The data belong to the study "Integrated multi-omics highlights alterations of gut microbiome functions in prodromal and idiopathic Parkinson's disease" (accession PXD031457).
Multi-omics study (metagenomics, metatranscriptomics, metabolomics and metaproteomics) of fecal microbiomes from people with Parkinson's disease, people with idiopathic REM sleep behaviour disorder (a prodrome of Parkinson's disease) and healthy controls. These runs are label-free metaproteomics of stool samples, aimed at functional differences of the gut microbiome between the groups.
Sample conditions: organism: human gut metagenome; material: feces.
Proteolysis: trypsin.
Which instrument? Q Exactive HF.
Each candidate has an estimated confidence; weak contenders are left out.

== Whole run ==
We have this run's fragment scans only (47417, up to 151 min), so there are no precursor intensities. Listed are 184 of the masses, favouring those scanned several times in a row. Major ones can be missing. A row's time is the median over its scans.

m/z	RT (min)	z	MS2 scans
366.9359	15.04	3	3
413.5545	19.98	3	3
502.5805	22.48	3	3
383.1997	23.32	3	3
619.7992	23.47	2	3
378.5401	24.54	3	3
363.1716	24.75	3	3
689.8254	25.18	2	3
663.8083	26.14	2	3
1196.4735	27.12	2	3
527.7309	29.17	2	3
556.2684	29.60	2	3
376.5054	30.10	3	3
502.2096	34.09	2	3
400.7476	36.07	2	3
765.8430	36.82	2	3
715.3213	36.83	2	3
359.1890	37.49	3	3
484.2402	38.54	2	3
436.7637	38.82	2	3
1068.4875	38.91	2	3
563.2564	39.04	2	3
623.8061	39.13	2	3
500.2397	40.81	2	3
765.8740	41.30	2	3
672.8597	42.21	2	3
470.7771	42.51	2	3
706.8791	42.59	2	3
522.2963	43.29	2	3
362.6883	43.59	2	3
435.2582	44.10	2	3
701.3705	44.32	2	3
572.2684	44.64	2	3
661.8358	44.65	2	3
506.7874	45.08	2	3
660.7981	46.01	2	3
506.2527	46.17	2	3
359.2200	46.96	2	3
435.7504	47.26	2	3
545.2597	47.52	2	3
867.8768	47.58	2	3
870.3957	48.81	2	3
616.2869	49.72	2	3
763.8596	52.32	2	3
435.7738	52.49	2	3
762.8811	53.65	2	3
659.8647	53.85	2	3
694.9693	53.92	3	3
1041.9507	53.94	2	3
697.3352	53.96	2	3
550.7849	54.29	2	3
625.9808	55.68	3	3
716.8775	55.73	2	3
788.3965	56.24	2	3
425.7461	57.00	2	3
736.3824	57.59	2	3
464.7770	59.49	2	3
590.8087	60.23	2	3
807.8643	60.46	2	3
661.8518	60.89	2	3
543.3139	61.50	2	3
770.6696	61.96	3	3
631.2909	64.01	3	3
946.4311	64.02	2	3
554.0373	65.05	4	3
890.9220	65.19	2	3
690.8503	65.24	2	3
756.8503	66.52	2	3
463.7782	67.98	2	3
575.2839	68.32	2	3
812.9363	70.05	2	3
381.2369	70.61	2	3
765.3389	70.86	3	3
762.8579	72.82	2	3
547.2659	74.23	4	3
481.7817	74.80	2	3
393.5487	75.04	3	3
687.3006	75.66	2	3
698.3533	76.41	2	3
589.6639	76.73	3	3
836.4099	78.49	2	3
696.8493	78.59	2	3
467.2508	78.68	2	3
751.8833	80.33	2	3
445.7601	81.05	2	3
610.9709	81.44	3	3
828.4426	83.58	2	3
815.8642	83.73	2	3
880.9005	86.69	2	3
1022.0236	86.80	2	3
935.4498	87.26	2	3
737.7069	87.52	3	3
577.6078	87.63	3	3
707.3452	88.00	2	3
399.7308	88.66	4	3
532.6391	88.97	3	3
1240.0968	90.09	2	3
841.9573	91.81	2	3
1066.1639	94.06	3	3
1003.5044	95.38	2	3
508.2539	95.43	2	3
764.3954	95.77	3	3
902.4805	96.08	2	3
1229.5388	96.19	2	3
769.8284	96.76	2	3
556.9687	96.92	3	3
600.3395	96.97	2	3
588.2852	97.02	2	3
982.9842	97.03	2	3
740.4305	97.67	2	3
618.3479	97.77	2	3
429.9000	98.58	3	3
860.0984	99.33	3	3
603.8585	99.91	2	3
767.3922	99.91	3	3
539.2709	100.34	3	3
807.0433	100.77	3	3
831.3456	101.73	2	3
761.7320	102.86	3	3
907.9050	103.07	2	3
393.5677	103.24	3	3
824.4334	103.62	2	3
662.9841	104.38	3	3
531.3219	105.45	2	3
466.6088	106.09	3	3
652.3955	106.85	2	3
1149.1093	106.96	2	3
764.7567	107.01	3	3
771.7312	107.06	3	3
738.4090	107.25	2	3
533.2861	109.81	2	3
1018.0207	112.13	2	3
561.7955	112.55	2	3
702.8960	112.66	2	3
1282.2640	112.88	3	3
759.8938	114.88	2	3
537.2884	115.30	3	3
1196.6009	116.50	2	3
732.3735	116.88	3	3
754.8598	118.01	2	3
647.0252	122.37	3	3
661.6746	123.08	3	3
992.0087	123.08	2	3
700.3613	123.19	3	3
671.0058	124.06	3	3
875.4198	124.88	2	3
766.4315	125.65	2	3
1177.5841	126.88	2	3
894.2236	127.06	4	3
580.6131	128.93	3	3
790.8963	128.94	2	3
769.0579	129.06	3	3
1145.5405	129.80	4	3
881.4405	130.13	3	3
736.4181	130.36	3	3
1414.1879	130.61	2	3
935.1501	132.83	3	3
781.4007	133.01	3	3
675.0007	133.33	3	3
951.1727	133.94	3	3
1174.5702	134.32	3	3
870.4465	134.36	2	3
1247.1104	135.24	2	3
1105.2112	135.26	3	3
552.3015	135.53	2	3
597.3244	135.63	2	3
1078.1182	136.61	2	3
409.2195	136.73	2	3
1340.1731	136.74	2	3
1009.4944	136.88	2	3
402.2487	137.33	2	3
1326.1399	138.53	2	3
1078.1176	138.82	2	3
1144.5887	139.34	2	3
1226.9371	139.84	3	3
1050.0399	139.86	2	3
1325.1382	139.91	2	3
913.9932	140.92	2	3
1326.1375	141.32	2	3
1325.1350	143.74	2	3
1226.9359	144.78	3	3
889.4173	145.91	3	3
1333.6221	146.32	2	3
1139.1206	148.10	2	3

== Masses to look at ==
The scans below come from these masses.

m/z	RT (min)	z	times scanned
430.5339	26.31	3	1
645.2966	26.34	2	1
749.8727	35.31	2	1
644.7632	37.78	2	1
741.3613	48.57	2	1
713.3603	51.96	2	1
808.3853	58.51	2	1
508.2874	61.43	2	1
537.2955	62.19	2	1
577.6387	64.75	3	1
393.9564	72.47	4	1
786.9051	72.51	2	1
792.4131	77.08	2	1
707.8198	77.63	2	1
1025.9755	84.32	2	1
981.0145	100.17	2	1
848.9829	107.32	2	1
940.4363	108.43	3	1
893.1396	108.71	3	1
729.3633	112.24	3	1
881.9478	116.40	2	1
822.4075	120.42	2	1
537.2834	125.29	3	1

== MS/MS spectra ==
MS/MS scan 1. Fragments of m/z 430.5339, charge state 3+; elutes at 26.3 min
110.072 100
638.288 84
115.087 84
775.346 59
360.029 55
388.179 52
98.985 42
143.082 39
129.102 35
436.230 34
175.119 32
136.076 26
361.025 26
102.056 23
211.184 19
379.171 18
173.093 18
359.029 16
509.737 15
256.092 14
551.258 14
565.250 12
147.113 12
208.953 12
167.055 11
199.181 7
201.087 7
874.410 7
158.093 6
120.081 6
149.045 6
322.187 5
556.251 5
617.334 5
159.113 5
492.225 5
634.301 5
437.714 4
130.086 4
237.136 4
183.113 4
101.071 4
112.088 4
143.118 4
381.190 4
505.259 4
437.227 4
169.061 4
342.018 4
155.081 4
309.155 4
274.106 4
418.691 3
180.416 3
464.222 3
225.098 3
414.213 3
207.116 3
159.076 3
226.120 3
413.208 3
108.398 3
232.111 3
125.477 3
Interpreted peaks: y1 at 175.119, y2 at 322.187, y3 at 436.230, y4 at 551.258, y5 at 638.288, y6 at 775.346, y6^2 at 388.179, y7 at 874.410, y7^2 at 437.714, y9^2 at 509.737, b2 at 143.082, y1-17 at 158.093, y6-18^2 at 379.171, y10-18^2 at 565.250, b7-18 at 634.301, a2 at 115.087, int(AE-28) at 173.093, int(AE) at 201.087, int(HS) at 225.098, int(VH) at 237.136, int(GSVH) at 381.190, imm E at 102.056, imm H at 110.072, imm R-17 at 112.088, imm F at 120.081
Top hit: AAEGSVHSDNFR
Estimated probability: 0.99

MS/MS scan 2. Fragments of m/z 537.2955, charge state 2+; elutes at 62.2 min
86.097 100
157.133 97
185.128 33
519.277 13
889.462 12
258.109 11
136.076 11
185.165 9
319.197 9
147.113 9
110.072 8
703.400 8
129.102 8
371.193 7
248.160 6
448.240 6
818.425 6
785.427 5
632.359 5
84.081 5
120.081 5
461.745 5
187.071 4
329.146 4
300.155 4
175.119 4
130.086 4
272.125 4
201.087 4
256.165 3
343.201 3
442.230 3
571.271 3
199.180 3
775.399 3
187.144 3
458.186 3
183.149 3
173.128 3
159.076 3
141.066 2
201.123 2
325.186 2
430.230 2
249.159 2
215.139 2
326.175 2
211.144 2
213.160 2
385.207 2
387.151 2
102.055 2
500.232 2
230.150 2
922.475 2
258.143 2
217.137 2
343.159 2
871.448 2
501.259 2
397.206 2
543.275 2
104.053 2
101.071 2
Interpreted peaks: y1 at 147.113, y2 at 248.160, y3 at 319.197, y4 at 448.240, y5 at 519.277, y6 at 632.359, y7 at 703.400, y8 at 818.425, y9 at 889.462, b2 at 185.128, b3 at 256.165, b4 at 371.193, b5 at 442.230, y1-18 at 129.102, y1-17 at 130.086, y2-18 at 230.150, y4-18 at 430.230, y7-18^2 at 343.201, y9-18 at 871.448, a2 at 157.133, int(AD-28) at 159.076, int(AD) at 187.071, int(AE) at 201.087, int(ADA) at 258.109, int(AEA) at 272.125, int(IAD) at 300.155, int(AIAE) at 385.207, imm K-17 at 84.081, imm L/I at 86.097, imm E at 102.055
Top hit: AIADAIAEATK
Estimated probability: 0.99

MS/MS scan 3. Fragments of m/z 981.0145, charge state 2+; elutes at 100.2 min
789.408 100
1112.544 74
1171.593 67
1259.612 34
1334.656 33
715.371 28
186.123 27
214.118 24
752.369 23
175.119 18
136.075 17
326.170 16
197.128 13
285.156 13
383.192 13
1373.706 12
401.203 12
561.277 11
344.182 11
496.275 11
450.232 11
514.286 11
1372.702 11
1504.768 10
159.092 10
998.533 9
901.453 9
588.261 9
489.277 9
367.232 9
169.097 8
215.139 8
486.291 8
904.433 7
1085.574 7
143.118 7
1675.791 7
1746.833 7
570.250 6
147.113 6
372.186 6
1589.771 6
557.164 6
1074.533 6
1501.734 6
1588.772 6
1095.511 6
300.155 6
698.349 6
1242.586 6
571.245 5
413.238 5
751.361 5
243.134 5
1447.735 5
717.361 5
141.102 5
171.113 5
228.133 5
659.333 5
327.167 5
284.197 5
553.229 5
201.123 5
Interpreted peaks: y1 at 175.119, y4 at 450.232, y7 at 789.408, y8 at 904.433, y10 at 1074.533, y11 at 1171.593, y12 at 1334.656, y13 at 1447.735, y14 at 1504.768, b2 at 215.139, b3 at 344.182, b5 at 514.286, y13-18^2 at 715.371, b2-18 at 197.128, b3-18 at 326.170, b5-18 at 496.275, a5 at 486.291, int(PA-28) at 141.102, int(LG-28) at 143.118, int(PA) at 169.097, int(LG) at 171.113, int(EL) at 243.134, int(LGI) at 284.197, int(ELG) at 300.155, int(PAVD) at 383.192, int(TELG) at 401.203, int(ELGI) at 413.238, imm Y at 136.075
Top hit: ITELGIYPAVDPLESTSR
Estimated probability: 0.99

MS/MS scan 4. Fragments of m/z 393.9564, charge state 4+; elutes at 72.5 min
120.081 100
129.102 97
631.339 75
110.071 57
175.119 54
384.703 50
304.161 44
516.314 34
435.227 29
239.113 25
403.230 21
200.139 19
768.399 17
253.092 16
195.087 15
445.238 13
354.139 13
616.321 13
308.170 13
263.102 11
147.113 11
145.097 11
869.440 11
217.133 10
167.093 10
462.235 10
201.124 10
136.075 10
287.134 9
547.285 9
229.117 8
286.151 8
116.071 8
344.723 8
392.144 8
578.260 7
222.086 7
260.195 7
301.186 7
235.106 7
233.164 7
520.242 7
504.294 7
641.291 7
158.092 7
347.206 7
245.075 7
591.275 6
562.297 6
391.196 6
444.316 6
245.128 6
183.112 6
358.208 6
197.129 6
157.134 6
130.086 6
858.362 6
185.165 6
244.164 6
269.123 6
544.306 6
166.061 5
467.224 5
Interpreted peaks: y1 at 175.119, y2 at 304.161, y3 at 403.230, y4 at 516.314, y5 at 631.339, y6 at 768.399, y6^2 at 384.703, y7 at 869.440, y7^2 at 435.227, b2 at 200.139, b3 at 347.206, b4 at 462.235, b5 at 591.275, y1-17 at 158.092, y2-18 at 286.151, y2-17 at 287.134, y9-18^2 at 547.285, b2-17 at 183.112, b9-18^2 at 520.242, int(DL-28) at 201.124, int(DL) at 229.117, int(FD-28) at 235.106, int(TH) at 239.113, int(DE) at 245.075, int(HD) at 253.092, int(FD) at 263.102, int(THD) at 354.139, int(KFD) at 391.196, int(FDE) at 392.144, int(LTHD) at 467.224, imm H at 110.071, imm F at 120.081
Top hit: AKFDELTHDLVER
Estimated probability: 0.99

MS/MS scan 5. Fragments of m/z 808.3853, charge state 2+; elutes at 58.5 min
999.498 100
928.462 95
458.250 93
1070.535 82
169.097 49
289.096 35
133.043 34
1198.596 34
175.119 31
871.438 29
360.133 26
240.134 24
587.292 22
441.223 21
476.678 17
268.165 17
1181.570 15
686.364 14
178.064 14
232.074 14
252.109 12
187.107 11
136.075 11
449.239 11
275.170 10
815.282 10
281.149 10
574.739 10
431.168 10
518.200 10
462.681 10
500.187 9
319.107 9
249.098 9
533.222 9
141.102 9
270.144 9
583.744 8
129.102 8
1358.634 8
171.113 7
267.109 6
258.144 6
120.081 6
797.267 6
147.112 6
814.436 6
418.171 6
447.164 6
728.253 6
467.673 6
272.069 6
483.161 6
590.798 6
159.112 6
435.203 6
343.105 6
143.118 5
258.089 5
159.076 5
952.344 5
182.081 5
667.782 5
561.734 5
Interpreted peaks: y1 at 175.119, y3 at 458.250, y4 at 587.292, y5 at 686.364, y7 at 871.438, y8 at 928.462, y9 at 999.498, y10 at 1070.535, y11 at 1198.596, y12 at 1358.634, b2 at 187.107, b3 at 258.144, b4 at 418.171, y3-17 at 441.223, y11-17 at 1181.570, y11-18^2 at 590.798, b2-18 at 169.097, b3-18 at 240.134, a2 at 159.112, int(SA) at 159.076, int(AC(+57.02)) at 232.074, int(C(+57.02)Q) at 289.096, int(SAC(+57.02)) at 319.107, int(AC(+57.02)Q) at 360.133, int(AC(+57.02)QA) at 431.168, int(SAC(+57.02)Q) at 447.164, imm C(cam) at 133.043
Top hit: VSAC(+57.02)QAAGGQVEPWR
Estimated probability: 0.99

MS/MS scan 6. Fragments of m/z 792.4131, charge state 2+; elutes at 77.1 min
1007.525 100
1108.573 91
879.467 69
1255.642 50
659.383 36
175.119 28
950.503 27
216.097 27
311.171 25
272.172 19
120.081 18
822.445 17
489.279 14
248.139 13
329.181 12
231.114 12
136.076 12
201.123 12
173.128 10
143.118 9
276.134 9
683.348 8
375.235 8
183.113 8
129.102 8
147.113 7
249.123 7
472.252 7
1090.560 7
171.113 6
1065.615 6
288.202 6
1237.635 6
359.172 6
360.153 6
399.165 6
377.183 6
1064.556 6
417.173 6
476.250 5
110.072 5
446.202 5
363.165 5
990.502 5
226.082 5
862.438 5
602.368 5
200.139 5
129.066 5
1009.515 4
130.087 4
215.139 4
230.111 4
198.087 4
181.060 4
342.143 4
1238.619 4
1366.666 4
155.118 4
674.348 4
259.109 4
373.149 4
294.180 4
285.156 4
Interpreted peaks: y1 at 175.119, y2 at 288.202, y3 at 375.235, y4 at 489.279, y6 at 659.383, y7 at 822.445, y8 at 879.467, y9 at 950.503, y10 at 1007.525, y11 at 1108.573, y12 at 1255.642, b2 at 201.123, b3 at 329.181, b4 at 476.250, y4-17 at 472.252, y8-17 at 862.438, y10-17 at 990.502, y11-18 at 1090.560, y12-18 at 1237.635, y12-17 at 1238.619, y13-17 at 1366.666, y13-18^2 at 683.348, b2-18 at 183.113, b3-18 at 311.171, a2 at 173.128, int(GA) at 129.066, int(GI-28) at 143.118, int(GI) at 171.113, int(SQ-18) at 198.087, int(SQ) at 216.097, int(TGA) at 230.111, int(FT-18) at 231.114, int(QF-28) at 248.139, int(FT) at 249.123, int(QF) at 276.134, int(GIN) at 285.156, int(QFT-18) at 359.172, int(SQF) at 363.165, int(QFT) at 377.183, imm F at 120.081, imm Y at 136.076
Top hit: LSQFTGAGYGINSIR
Estimated probability: 0.99

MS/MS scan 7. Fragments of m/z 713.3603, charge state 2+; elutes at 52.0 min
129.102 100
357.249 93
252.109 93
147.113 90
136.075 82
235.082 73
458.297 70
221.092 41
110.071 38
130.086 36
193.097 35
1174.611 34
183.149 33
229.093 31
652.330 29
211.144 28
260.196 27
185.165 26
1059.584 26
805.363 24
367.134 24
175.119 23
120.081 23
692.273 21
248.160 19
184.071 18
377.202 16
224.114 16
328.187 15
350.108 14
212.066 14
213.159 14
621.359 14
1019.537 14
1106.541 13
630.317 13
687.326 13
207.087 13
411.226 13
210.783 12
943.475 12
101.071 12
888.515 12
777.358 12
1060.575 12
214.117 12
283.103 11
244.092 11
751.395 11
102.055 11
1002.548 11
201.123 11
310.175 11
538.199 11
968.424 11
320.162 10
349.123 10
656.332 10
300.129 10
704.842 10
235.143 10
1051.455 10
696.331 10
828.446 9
Interpreted peaks: y1 at 147.113, y2 at 260.196, y3 at 357.249, y4 at 458.297, y5 at 621.359, y8 at 888.515, y10 at 1002.548, y11 at 1059.584, y12 at 1174.611, y13^2 at 656.332, b2 at 252.109, b3 at 367.134, b6 at 538.199, b8 at 692.273, b9 at 805.363, b10 at 968.424, y1-18 at 129.102, y1-17 at 130.086, b2-17 at 235.082, b3-18 at 349.123, b3-17 at 350.108, b11-18 at 1051.455, a2 at 224.114, a9 at 777.358, parent-17^2 at 704.842, int(PL-28) at 183.149, int(PL) at 211.144, imm H at 110.071, imm Y at 136.075
Top hit: NHDGGGPGIYTPLK
Estimated probability: 0.99

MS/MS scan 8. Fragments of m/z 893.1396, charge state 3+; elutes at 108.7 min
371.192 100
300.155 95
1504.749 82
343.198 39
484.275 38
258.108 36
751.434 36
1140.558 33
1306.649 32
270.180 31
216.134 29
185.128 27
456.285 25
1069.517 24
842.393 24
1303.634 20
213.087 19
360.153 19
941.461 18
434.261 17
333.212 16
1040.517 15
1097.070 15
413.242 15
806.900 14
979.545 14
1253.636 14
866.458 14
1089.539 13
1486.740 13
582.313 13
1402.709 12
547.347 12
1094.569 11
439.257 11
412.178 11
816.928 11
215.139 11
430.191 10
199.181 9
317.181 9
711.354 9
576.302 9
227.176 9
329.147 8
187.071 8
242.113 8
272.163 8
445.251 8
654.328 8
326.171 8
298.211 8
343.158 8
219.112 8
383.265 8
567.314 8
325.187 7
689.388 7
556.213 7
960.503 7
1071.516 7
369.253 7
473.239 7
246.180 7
Interpreted peaks: none
Top hit: no confident match

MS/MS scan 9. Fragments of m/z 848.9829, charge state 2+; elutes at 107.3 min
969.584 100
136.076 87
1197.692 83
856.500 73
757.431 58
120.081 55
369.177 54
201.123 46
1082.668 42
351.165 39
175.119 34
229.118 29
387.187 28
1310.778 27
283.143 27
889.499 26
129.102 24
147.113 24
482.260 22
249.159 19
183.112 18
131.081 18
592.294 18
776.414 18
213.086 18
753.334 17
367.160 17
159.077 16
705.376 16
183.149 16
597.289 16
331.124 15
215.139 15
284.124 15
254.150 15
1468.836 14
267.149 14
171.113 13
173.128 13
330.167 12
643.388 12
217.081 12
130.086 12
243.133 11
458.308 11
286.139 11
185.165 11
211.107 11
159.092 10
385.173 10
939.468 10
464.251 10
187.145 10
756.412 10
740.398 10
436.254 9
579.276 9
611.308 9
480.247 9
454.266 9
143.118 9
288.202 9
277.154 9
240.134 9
Interpreted peaks: y1 at 175.119, y2 at 288.202, y4 at 458.308, y6 at 643.388, y7 at 757.431, y8 at 856.500, y9 at 969.584, y10 at 1082.668, y11 at 1197.692, y12 at 1310.778, y14 at 1468.836, b2 at 229.118, b3 at 286.139, b4 at 387.187, y7-17 at 740.398, b2-18 at 211.107, b4-18 at 369.177, b5-18 at 482.260, b6-18 at 597.289, a2 at 201.123, int(GT-28) at 131.081, int(GI-28) at 143.118, int(GT) at 159.077, int(GI) at 171.113, int(TI-28) at 187.145, int(TI) at 215.139, int(TID) at 330.167
Top hit: EVGTIDILVNNAGIIR
Estimated probability: 0.99
Probable co-eluting peptide: YFPDATILALTTNEK [z=2] - y1 at 147.113, y5 at 592.294, y6 at 705.376, y7 at 776.414, y8 at 889.499

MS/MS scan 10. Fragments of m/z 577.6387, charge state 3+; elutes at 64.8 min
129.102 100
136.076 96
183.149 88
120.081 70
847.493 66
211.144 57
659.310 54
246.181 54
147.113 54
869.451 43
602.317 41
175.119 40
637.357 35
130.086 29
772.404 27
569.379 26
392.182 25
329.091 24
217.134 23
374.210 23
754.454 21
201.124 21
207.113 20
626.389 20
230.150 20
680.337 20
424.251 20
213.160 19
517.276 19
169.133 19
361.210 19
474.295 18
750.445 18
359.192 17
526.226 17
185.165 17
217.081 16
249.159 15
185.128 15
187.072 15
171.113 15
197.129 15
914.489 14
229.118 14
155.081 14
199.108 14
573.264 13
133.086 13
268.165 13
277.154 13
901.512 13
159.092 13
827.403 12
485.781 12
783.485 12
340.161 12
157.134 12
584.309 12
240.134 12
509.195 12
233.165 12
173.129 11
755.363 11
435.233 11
Interpreted peaks: y1 at 147.113, y2 at 246.181, y3 at 361.210, y4 at 474.295, y5 at 637.357, y6 at 750.445, y7 at 847.493, y7^2 at 424.251, y9^2 at 517.276, b2 at 230.150, b3 at 359.192, b6 at 584.309, b8 at 755.363, y1-18 at 129.102, y1-17 at 130.086, b7-18 at 680.337, int(PGAN) at 340.161, int(PLY) at 374.210, int(YLD) at 392.182, int(PGANGE) at 526.226, int(PLYLD) at 602.317, imm Y at 136.076
Top hit: TKEPGANGEPLYLDVK
Estimated probability: 0.99

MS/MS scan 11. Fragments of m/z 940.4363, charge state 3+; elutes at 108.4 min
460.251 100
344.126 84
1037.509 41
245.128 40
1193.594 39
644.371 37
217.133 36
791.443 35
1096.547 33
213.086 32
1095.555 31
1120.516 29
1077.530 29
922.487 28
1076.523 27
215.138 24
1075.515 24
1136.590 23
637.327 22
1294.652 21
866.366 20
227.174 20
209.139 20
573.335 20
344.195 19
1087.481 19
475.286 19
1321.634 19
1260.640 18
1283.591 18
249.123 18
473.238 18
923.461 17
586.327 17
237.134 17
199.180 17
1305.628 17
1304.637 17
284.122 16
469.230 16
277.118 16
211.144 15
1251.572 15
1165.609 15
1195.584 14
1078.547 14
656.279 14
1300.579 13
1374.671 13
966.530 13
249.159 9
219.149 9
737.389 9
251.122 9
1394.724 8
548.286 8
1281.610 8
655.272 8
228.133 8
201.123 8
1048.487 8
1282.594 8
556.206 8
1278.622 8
Interpreted peaks: y4 at 460.251, y5 at 573.335, y6 at 644.371, y7 at 791.443, y8 at 922.487, y9 at 1037.509, y10 at 1136.590, y11 at 1193.594, y12 at 1321.634, b3 at 284.122, y2-17 at 245.128, y12-17 at 1304.637, y14-18^2 at 737.389, int(PMD) at 344.126, int(PMDPD) at 556.206, int(PMDPDV) at 655.272
Top hit: DAPMDPDVSAGTGNGIQGVDMFALPTSR
Estimated probability: 0.90

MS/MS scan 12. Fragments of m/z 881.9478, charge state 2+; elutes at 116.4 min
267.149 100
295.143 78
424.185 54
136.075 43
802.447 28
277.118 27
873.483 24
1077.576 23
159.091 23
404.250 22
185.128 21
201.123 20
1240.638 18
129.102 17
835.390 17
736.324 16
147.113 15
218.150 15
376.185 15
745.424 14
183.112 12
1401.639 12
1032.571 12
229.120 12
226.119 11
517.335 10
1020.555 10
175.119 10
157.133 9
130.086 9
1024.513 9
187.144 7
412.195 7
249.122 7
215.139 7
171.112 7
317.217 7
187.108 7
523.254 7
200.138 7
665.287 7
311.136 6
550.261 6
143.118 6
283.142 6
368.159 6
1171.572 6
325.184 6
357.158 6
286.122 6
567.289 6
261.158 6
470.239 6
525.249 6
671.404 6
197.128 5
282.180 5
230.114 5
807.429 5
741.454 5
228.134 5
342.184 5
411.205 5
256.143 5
Interpreted peaks: y1 at 147.113, y2 at 218.150, y3 at 317.217, y4 at 404.250, y5 at 517.335, y7 at 745.424, y8 at 802.447, y9 at 873.483, y10 at 1020.555, y11 at 1077.576, y12 at 1240.638, b2 at 295.143, b3 at 424.185, b4 at 523.254, y1-18 at 129.102, y1-17 at 130.086, y2-18 at 200.138, y2-17 at 201.123, a2 at 267.149, int(VA-28) at 143.118, int(VA) at 171.112, int(SV) at 187.108, int(AGP) at 226.119, int(FE-28) at 249.122, int(FE) at 277.118, int(GPM) at 286.122, int(PML) at 342.184, int(AGPM) at 357.158, int(YGF) at 368.159, int(FEV) at 376.185, imm Y at 136.075
Top hit: FFEVYGFAGPMLSVAK
Estimated probability: 0.99

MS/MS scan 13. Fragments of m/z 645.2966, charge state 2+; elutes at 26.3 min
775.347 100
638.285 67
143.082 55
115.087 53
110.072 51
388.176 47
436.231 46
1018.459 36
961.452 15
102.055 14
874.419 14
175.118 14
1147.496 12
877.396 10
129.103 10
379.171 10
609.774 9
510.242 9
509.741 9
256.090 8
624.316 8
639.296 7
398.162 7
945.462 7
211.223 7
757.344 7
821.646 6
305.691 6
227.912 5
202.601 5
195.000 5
The same neutral mass as scan 1, at another charge and at about the same time. Recurring here: scan 1's b2, y1, y3, y5, y6, y6^2, y7 and y9^2.
Interpreted peaks: y1 at 175.118, y3 at 436.231, y5 at 638.285, y6 at 775.347, y6^2 at 388.176, y7 at 874.419, y8 at 961.452, y9 at 1018.459, y9^2 at 509.741, y10 at 1147.496, y11^2 at 609.774, b2 at 143.082, y6-18 at 757.344, y6-18^2 at 379.171, b5-18 at 398.162, a2 at 115.087, imm E at 102.055, imm H at 110.072, y9^2+i at 510.242
Top hit: AAEGSVHSDNFR
Estimated probability: 0.99

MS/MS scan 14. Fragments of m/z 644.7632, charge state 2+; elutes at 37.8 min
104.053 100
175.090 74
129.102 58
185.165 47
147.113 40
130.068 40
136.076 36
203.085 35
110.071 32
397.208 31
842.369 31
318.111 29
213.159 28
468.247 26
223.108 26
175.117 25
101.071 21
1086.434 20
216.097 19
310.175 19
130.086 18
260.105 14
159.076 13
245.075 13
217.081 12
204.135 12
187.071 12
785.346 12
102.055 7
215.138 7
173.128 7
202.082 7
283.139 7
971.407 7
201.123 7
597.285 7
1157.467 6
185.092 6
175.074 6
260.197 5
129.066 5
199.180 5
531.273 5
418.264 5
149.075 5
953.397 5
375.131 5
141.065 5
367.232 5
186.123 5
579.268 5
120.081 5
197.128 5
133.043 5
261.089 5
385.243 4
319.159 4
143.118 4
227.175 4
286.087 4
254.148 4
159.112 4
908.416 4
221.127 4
Interpreted peaks: y1 at 147.113, y2 at 310.175, y3 at 397.208, y4 at 468.247, y5 at 597.285, y7 at 785.346, y8 at 842.369, y9 at 971.407, y10 at 1086.434, y11 at 1157.467, b2 at 203.085, b3 at 318.111, y1-18 at 129.102, y1-17 at 130.086, y5-18 at 579.268, y9-18 at 953.397, a2 at 175.090, int(AS-18) at 141.065, int(AS) at 159.076, int(AD) at 187.071, int(DE-28) at 217.081, int(DE) at 245.075, int(ME) at 261.089, int(EGGM) at 375.131, imm E at 102.055, imm M at 104.053, imm Y at 136.076
Top hit: MADEGGMEASYK
Estimated probability: 0.99

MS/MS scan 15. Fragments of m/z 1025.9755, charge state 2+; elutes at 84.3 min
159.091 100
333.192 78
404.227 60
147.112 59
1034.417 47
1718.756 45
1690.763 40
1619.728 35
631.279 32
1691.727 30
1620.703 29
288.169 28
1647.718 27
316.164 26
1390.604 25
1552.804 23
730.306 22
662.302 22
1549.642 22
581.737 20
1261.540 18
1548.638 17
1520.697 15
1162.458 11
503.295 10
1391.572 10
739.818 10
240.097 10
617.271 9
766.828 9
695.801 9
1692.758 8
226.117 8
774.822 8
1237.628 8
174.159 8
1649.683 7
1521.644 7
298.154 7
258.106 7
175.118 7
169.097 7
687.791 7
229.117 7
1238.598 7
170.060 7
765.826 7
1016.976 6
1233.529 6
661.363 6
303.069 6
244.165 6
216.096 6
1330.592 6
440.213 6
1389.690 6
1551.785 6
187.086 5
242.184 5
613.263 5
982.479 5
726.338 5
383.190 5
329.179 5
Interpreted peaks: y1 at 147.112, y2 at 333.192, y3 at 404.227, y4 at 503.295, y6 at 661.363, b5 at 662.302, b8 at 1034.417, b9 at 1162.458, b9^2 at 581.737, b10 at 1261.540, b10^2 at 631.279, b11 at 1390.604, b11^2 at 695.801, b13 at 1548.638, b13^2 at 774.822, b14 at 1647.718, b15 at 1718.756, y2-17 at 316.164, b12-18^2 at 730.306, b13-18^2 at 765.826, a14 at 1619.728, a15 at 1690.763, parent-18^2 at 1016.976, int(VE) at 229.117, int(SAVA) at 329.179, imm W at 159.091, b13+i at 1549.642
Top hit: MSTWRPC(+57.02)DQVESAVAWK
Estimated probability: 0.99

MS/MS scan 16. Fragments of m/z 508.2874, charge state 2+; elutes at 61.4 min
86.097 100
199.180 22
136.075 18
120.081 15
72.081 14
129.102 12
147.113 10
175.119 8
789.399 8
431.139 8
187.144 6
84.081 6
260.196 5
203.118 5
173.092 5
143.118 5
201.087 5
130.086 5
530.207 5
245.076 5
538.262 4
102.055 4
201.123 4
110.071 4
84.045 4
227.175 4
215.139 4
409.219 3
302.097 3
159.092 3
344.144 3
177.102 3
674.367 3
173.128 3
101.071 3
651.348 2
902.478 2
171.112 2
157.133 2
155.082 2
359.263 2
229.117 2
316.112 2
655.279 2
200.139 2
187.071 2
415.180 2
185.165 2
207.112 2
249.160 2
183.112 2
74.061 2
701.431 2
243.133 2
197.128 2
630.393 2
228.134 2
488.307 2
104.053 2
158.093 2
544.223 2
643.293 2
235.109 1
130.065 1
Interpreted peaks: y1 at 147.113, y2 at 260.196, y3 at 359.263, y4 at 488.307, y6 at 674.367, y7 at 789.399, y8 at 902.478, b2 at 227.175, y1-18 at 129.102, y1-17 at 130.086, a2 at 199.180, int(DA) at 187.071, int(LD-28) at 201.123, int(LD) at 229.117, int(DE) at 245.076, int(DAD) at 302.097, int(ADE) at 316.112, int(DEV) at 344.144, int(LDAD) at 415.180, int(DADE) at 431.139, imm V at 72.081, imm E-18 at 84.045, imm K-17 at 84.081, imm L/I at 86.097, imm E at 102.055
Top hit: ILDADEVIK
Estimated probability: 0.95

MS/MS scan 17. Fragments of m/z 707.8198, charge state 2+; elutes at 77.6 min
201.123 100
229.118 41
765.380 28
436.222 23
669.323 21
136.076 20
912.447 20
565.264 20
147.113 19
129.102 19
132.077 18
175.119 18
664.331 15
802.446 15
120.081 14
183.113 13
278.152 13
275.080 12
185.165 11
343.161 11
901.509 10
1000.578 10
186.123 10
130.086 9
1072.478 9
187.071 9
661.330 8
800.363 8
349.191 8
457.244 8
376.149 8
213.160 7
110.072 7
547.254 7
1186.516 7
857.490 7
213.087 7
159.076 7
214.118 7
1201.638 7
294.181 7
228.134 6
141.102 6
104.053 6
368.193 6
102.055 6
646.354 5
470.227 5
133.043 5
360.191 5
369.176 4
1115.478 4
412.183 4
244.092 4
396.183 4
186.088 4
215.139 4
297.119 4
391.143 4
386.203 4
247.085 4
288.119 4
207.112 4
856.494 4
Interpreted peaks: y1 at 147.113, y2 at 278.152, y3 at 349.191, y4 at 436.222, y5 at 565.264, y6 at 664.331, y7 at 765.380, y8 at 912.447, y9 at 1072.478, y10 at 1186.516, b2 at 229.118, b3 at 343.161, y1-18 at 129.102, y1-17 at 130.086, y5-18 at 547.254, a2 at 201.123, int(SA) at 159.076, int(LN) at 228.134, int(NC(+57.02)-28) at 247.085, int(NC(+57.02)) at 275.080, int(ESA) at 288.119, imm E at 102.055, imm M at 104.053, imm F at 120.081, imm C(cam) at 133.043
Top hit: DLNC(+57.02)FTVESAMK
Estimated probability: 0.99

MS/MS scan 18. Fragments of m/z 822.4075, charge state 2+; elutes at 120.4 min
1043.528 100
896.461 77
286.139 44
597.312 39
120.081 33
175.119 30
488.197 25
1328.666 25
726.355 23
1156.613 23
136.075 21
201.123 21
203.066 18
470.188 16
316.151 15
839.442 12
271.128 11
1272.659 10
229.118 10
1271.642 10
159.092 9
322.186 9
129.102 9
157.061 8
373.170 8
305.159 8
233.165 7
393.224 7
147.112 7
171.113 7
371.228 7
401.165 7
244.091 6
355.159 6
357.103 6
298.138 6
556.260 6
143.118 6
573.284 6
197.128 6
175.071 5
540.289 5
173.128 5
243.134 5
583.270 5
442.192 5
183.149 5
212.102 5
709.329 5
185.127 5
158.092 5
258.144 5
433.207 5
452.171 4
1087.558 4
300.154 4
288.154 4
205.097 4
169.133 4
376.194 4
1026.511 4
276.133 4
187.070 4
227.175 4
Interpreted peaks: y1 at 175.119, y2 at 322.186, y3 at 393.224, y4 at 540.289, y5 at 597.312, y6 at 726.355, y7 at 839.442, y8 at 896.461, y9 at 1043.528, y10 at 1156.613, y11 at 1271.642, y12 at 1328.666, b2 at 203.066, b3 at 316.151, b4 at 373.170, b5 at 488.197, y1-17 at 158.092, y2-17 at 305.159, y3-17 at 376.194, y6-17 at 709.329, y9-17 at 1026.511, b3-18 at 298.138, b4-18 at 355.159, b5-18 at 470.188, b6-18 at 583.270, a2 at 175.071, a3 at 288.154, int(IG-28) at 143.118, int(IG) at 171.113, int(EG) at 187.070, int(DI-28) at 201.123, int(FG) at 205.097, int(DI) at 229.118, int(LE) at 243.134, int(GFA) at 276.133, int(DIG) at 286.139, int(GLE) at 300.154, int(DIGD) at 401.165, int(GDIF) at 433.207, imm F at 120.081
Top hit: SDIGDIFGLEGFAFR
Estimated probability: 0.99

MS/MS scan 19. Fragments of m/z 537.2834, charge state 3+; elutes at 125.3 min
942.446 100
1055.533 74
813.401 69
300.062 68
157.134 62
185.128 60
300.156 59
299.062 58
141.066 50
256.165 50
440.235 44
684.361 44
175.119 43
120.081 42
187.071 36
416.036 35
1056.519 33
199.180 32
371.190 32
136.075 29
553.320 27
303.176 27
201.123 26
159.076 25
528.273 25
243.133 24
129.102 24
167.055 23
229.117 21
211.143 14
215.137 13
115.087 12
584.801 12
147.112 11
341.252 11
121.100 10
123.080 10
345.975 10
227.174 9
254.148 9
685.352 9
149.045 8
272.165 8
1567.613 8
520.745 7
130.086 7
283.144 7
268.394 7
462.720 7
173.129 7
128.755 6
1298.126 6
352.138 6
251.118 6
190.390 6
Interpreted peaks: y1 at 175.119, y2 at 303.176, y3 at 440.235, y4 at 553.320, y5 at 684.361, y6 at 813.401, y7 at 942.446, y8 at 1055.533, y8^2 at 528.273, y9^2 at 584.801, b2 at 187.071, b3 at 300.156, b4 at 371.190, y7-18^2 at 462.720, a2 at 159.076, a3 at 272.165, int(LA-28) at 157.134, int(LA) at 185.128, int(II-28) at 199.180, int(DL-28) at 201.123, int(IE-28) at 215.137, int(II) at 227.174, int(DL) at 229.117, int(IE) at 243.133, int(LAA) at 256.165
Top hit: ADLAAIIEEMLHQR
Estimated probability: 0.99

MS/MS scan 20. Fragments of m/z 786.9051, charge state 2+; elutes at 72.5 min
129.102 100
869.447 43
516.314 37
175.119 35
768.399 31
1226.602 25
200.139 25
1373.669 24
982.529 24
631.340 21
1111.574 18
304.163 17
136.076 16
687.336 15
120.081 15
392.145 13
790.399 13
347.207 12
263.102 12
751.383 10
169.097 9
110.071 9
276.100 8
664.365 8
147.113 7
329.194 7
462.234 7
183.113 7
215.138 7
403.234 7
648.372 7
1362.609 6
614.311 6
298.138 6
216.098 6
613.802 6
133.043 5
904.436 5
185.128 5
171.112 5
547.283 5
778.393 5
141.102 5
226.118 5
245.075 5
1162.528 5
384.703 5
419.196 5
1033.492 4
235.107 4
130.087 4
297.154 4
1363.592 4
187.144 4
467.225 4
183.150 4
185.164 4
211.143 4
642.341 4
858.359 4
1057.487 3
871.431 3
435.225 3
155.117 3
The same neutral mass as scan 4, at another charge and at about the same time. Shared peaks include that scan's y2, y3, y4, y5, y6, y6^2, y7 and y7^2.
Interpreted peaks: y1 at 175.119, y2 at 304.163, y3 at 403.234, y4 at 516.314, y5 at 631.340, y6 at 768.399, y6^2 at 384.703, y7 at 869.447, y7^2 at 435.225, y8 at 982.529, y9 at 1111.574, y10 at 1226.602, y10^2 at 613.802, y11 at 1373.669, y11^2 at 687.336, y12^2 at 751.383, b2 at 200.139, b3 at 347.207, b4 at 462.234, b9 at 1057.487, y5-17 at 614.311, y9-18^2 at 547.283, b2-17 at 183.113, b3-18 at 329.194, parent-17^2 at 778.393, int(LT-28) at 187.144, int(LT) at 215.138, int(FD-28) at 235.107, int(DE) at 245.075, int(FD) at 263.102, int(FDE) at 392.145, int(LTHD) at 467.225, imm H at 110.071, imm F at 120.081
Top hit: AKFDELTHDLVER
Estimated probability: 0.99

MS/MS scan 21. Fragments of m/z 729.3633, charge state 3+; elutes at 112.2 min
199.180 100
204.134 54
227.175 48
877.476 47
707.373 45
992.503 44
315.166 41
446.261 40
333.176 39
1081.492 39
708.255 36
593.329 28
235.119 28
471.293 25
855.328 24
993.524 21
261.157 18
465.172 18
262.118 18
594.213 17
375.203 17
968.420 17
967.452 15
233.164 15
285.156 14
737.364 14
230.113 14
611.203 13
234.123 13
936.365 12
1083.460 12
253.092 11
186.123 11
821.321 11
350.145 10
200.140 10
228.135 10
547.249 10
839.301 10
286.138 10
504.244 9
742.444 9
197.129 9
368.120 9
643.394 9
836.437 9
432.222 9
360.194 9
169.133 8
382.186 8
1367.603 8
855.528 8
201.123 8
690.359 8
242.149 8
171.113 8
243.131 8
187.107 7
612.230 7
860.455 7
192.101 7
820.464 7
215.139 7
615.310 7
Interpreted peaks: y2 at 204.134, y3 at 333.176, y4 at 446.261, y5 at 593.329, y6 at 707.373, y8 at 877.476, y9 at 992.503, b2 at 227.175, b4 at 471.293, b8 at 967.452, b9 at 1081.492, y2-18 at 186.123, y2-17 at 187.107, y3-18 at 315.166, y8-17 at 860.455, a2 at 199.180, int(GL) at 171.113, int(NL-28) at 200.140, int(LE-28) at 215.139, int(NL) at 228.135, int(LF-28) at 233.164, int(NF-28) at 234.123, int(PH) at 235.119, int(LE) at 243.131, int(HD) at 253.092, int(LF) at 261.157, int(NF) at 262.118, int(GLN) at 285.156, int(LDG) at 286.138, int(PHD) at 350.145, int(HDD) at 368.120, int(LNF) at 375.203, int(FPH) at 382.186, int(GLNF) at 432.222, int(PHDD) at 465.172, int(NFLE) at 504.244, int(PHDDE) at 594.213, int(PHDDEN) at 708.255
Top hit: LLFPHDDENLDGLNFLEGK
Estimated probability: 0.99

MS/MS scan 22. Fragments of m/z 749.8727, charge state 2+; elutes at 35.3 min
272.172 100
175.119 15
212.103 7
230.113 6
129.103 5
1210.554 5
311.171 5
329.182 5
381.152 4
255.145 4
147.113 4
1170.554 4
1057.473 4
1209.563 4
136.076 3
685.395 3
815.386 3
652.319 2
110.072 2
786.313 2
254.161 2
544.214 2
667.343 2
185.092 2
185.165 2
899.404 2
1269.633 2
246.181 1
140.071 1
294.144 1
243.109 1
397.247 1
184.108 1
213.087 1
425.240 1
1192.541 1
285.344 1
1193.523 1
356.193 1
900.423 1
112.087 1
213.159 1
Interpreted peaks: y1 at 175.119, y2 at 272.172, y5 at 652.319, y6 at 815.386, y8 at 1057.473, y10 at 1269.633, b2 at 230.113, b3 at 329.182, y2-18 at 254.161, y2-17 at 255.145, b2-18 at 212.103, b2-17 at 213.087, b3-18 at 311.171, b4-17 at 425.240, b6-17 at 667.343, b10-18 at 1209.563, b10-17 at 1210.554, int(VI-28) at 185.165, int(VI) at 213.159, int(NQ) at 243.109, int(INQ) at 356.193, int(HQD) at 381.152, int(YHQD) at 544.214, imm H at 110.072, imm R-17 at 112.087, imm Y at 136.076
Top hit: QTVINQYHQDPR
Estimated probability: 0.99

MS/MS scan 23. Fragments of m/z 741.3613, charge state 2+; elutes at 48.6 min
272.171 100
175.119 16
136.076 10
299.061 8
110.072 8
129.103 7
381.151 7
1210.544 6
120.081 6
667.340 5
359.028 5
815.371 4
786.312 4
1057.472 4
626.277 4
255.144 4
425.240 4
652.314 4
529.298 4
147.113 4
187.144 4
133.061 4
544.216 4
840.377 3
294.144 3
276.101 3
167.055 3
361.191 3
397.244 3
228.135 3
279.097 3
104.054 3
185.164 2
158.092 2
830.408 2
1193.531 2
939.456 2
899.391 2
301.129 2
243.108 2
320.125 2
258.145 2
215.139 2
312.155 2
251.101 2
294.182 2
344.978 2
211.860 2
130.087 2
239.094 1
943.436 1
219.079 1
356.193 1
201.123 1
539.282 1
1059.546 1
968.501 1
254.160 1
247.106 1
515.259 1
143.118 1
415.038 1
Relative to scan 22, the neutral mass is about 17.02 Da lighter. The peaks in common include that scan's y1, y2, y5, y6 and y8. Moved by the same mass: scan 22's b3 to 312.155.
Interpreted peaks: y1 at 175.119, y2 at 272.171, y4 at 515.259, y5 at 652.314, y6 at 815.371, y7 at 943.436, y8 at 1057.472, b3 at 312.155, b4 at 425.240, b5 at 539.282, b6 at 667.340, b7 at 830.408, b10 at 1210.544, y1-17 at 158.092, y2-18 at 254.160, y2-17 at 255.144, b3-18 at 294.144, b10-17 at 1193.531, a4 at 397.244, int(TV) at 201.123, int(IN) at 228.135, int(NQ) at 243.108, int(YH) at 301.129, int(INQ) at 356.193, int(HQD) at 381.151, int(YHQD) at 544.216, imm H at 110.072, imm Y at 136.076
Top hit: (-17.03)-QTVINQYHQDPR
Estimated probability: 0.99

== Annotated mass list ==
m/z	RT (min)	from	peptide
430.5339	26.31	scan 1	AAEGSVHSDNFR
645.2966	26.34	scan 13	AAEGSVHSDNFR
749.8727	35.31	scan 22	QTVINQYHQDPR
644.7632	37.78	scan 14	MADEGGMEASYK
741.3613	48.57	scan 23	(-17.03)-QTVINQYHQDPR
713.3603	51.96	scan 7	NHDGGGPGIYTPLK
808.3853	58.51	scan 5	VSAC(+57.02)QAAGGQVEPWR
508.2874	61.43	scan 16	ILDADEVIK
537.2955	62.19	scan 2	AIADAIAEATK
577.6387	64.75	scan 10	TKEPGANGEPLYLDVK
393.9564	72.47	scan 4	AKFDELTHDLVER
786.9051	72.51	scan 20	AKFDELTHDLVER
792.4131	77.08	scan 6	LSQFTGAGYGINSIR
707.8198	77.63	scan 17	DLNC(+57.02)FTVESAMK
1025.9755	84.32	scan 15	MSTWRPC(+57.02)DQVESAVAWK
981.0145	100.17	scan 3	ITELGIYPAVDPLESTSR
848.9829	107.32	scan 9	EVGTIDILVNNAGIIR
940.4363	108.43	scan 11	DAPMDPDVSAGTGNGIQGVDMFALPTSR
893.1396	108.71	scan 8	unknown
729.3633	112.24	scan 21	LLFPHDDENLDGLNFLEGK
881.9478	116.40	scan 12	FFEVYGFAGPMLSVAK
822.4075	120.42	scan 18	SDIGDIFGLEGFAFR
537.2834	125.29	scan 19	ADLAAIIEEMLHQR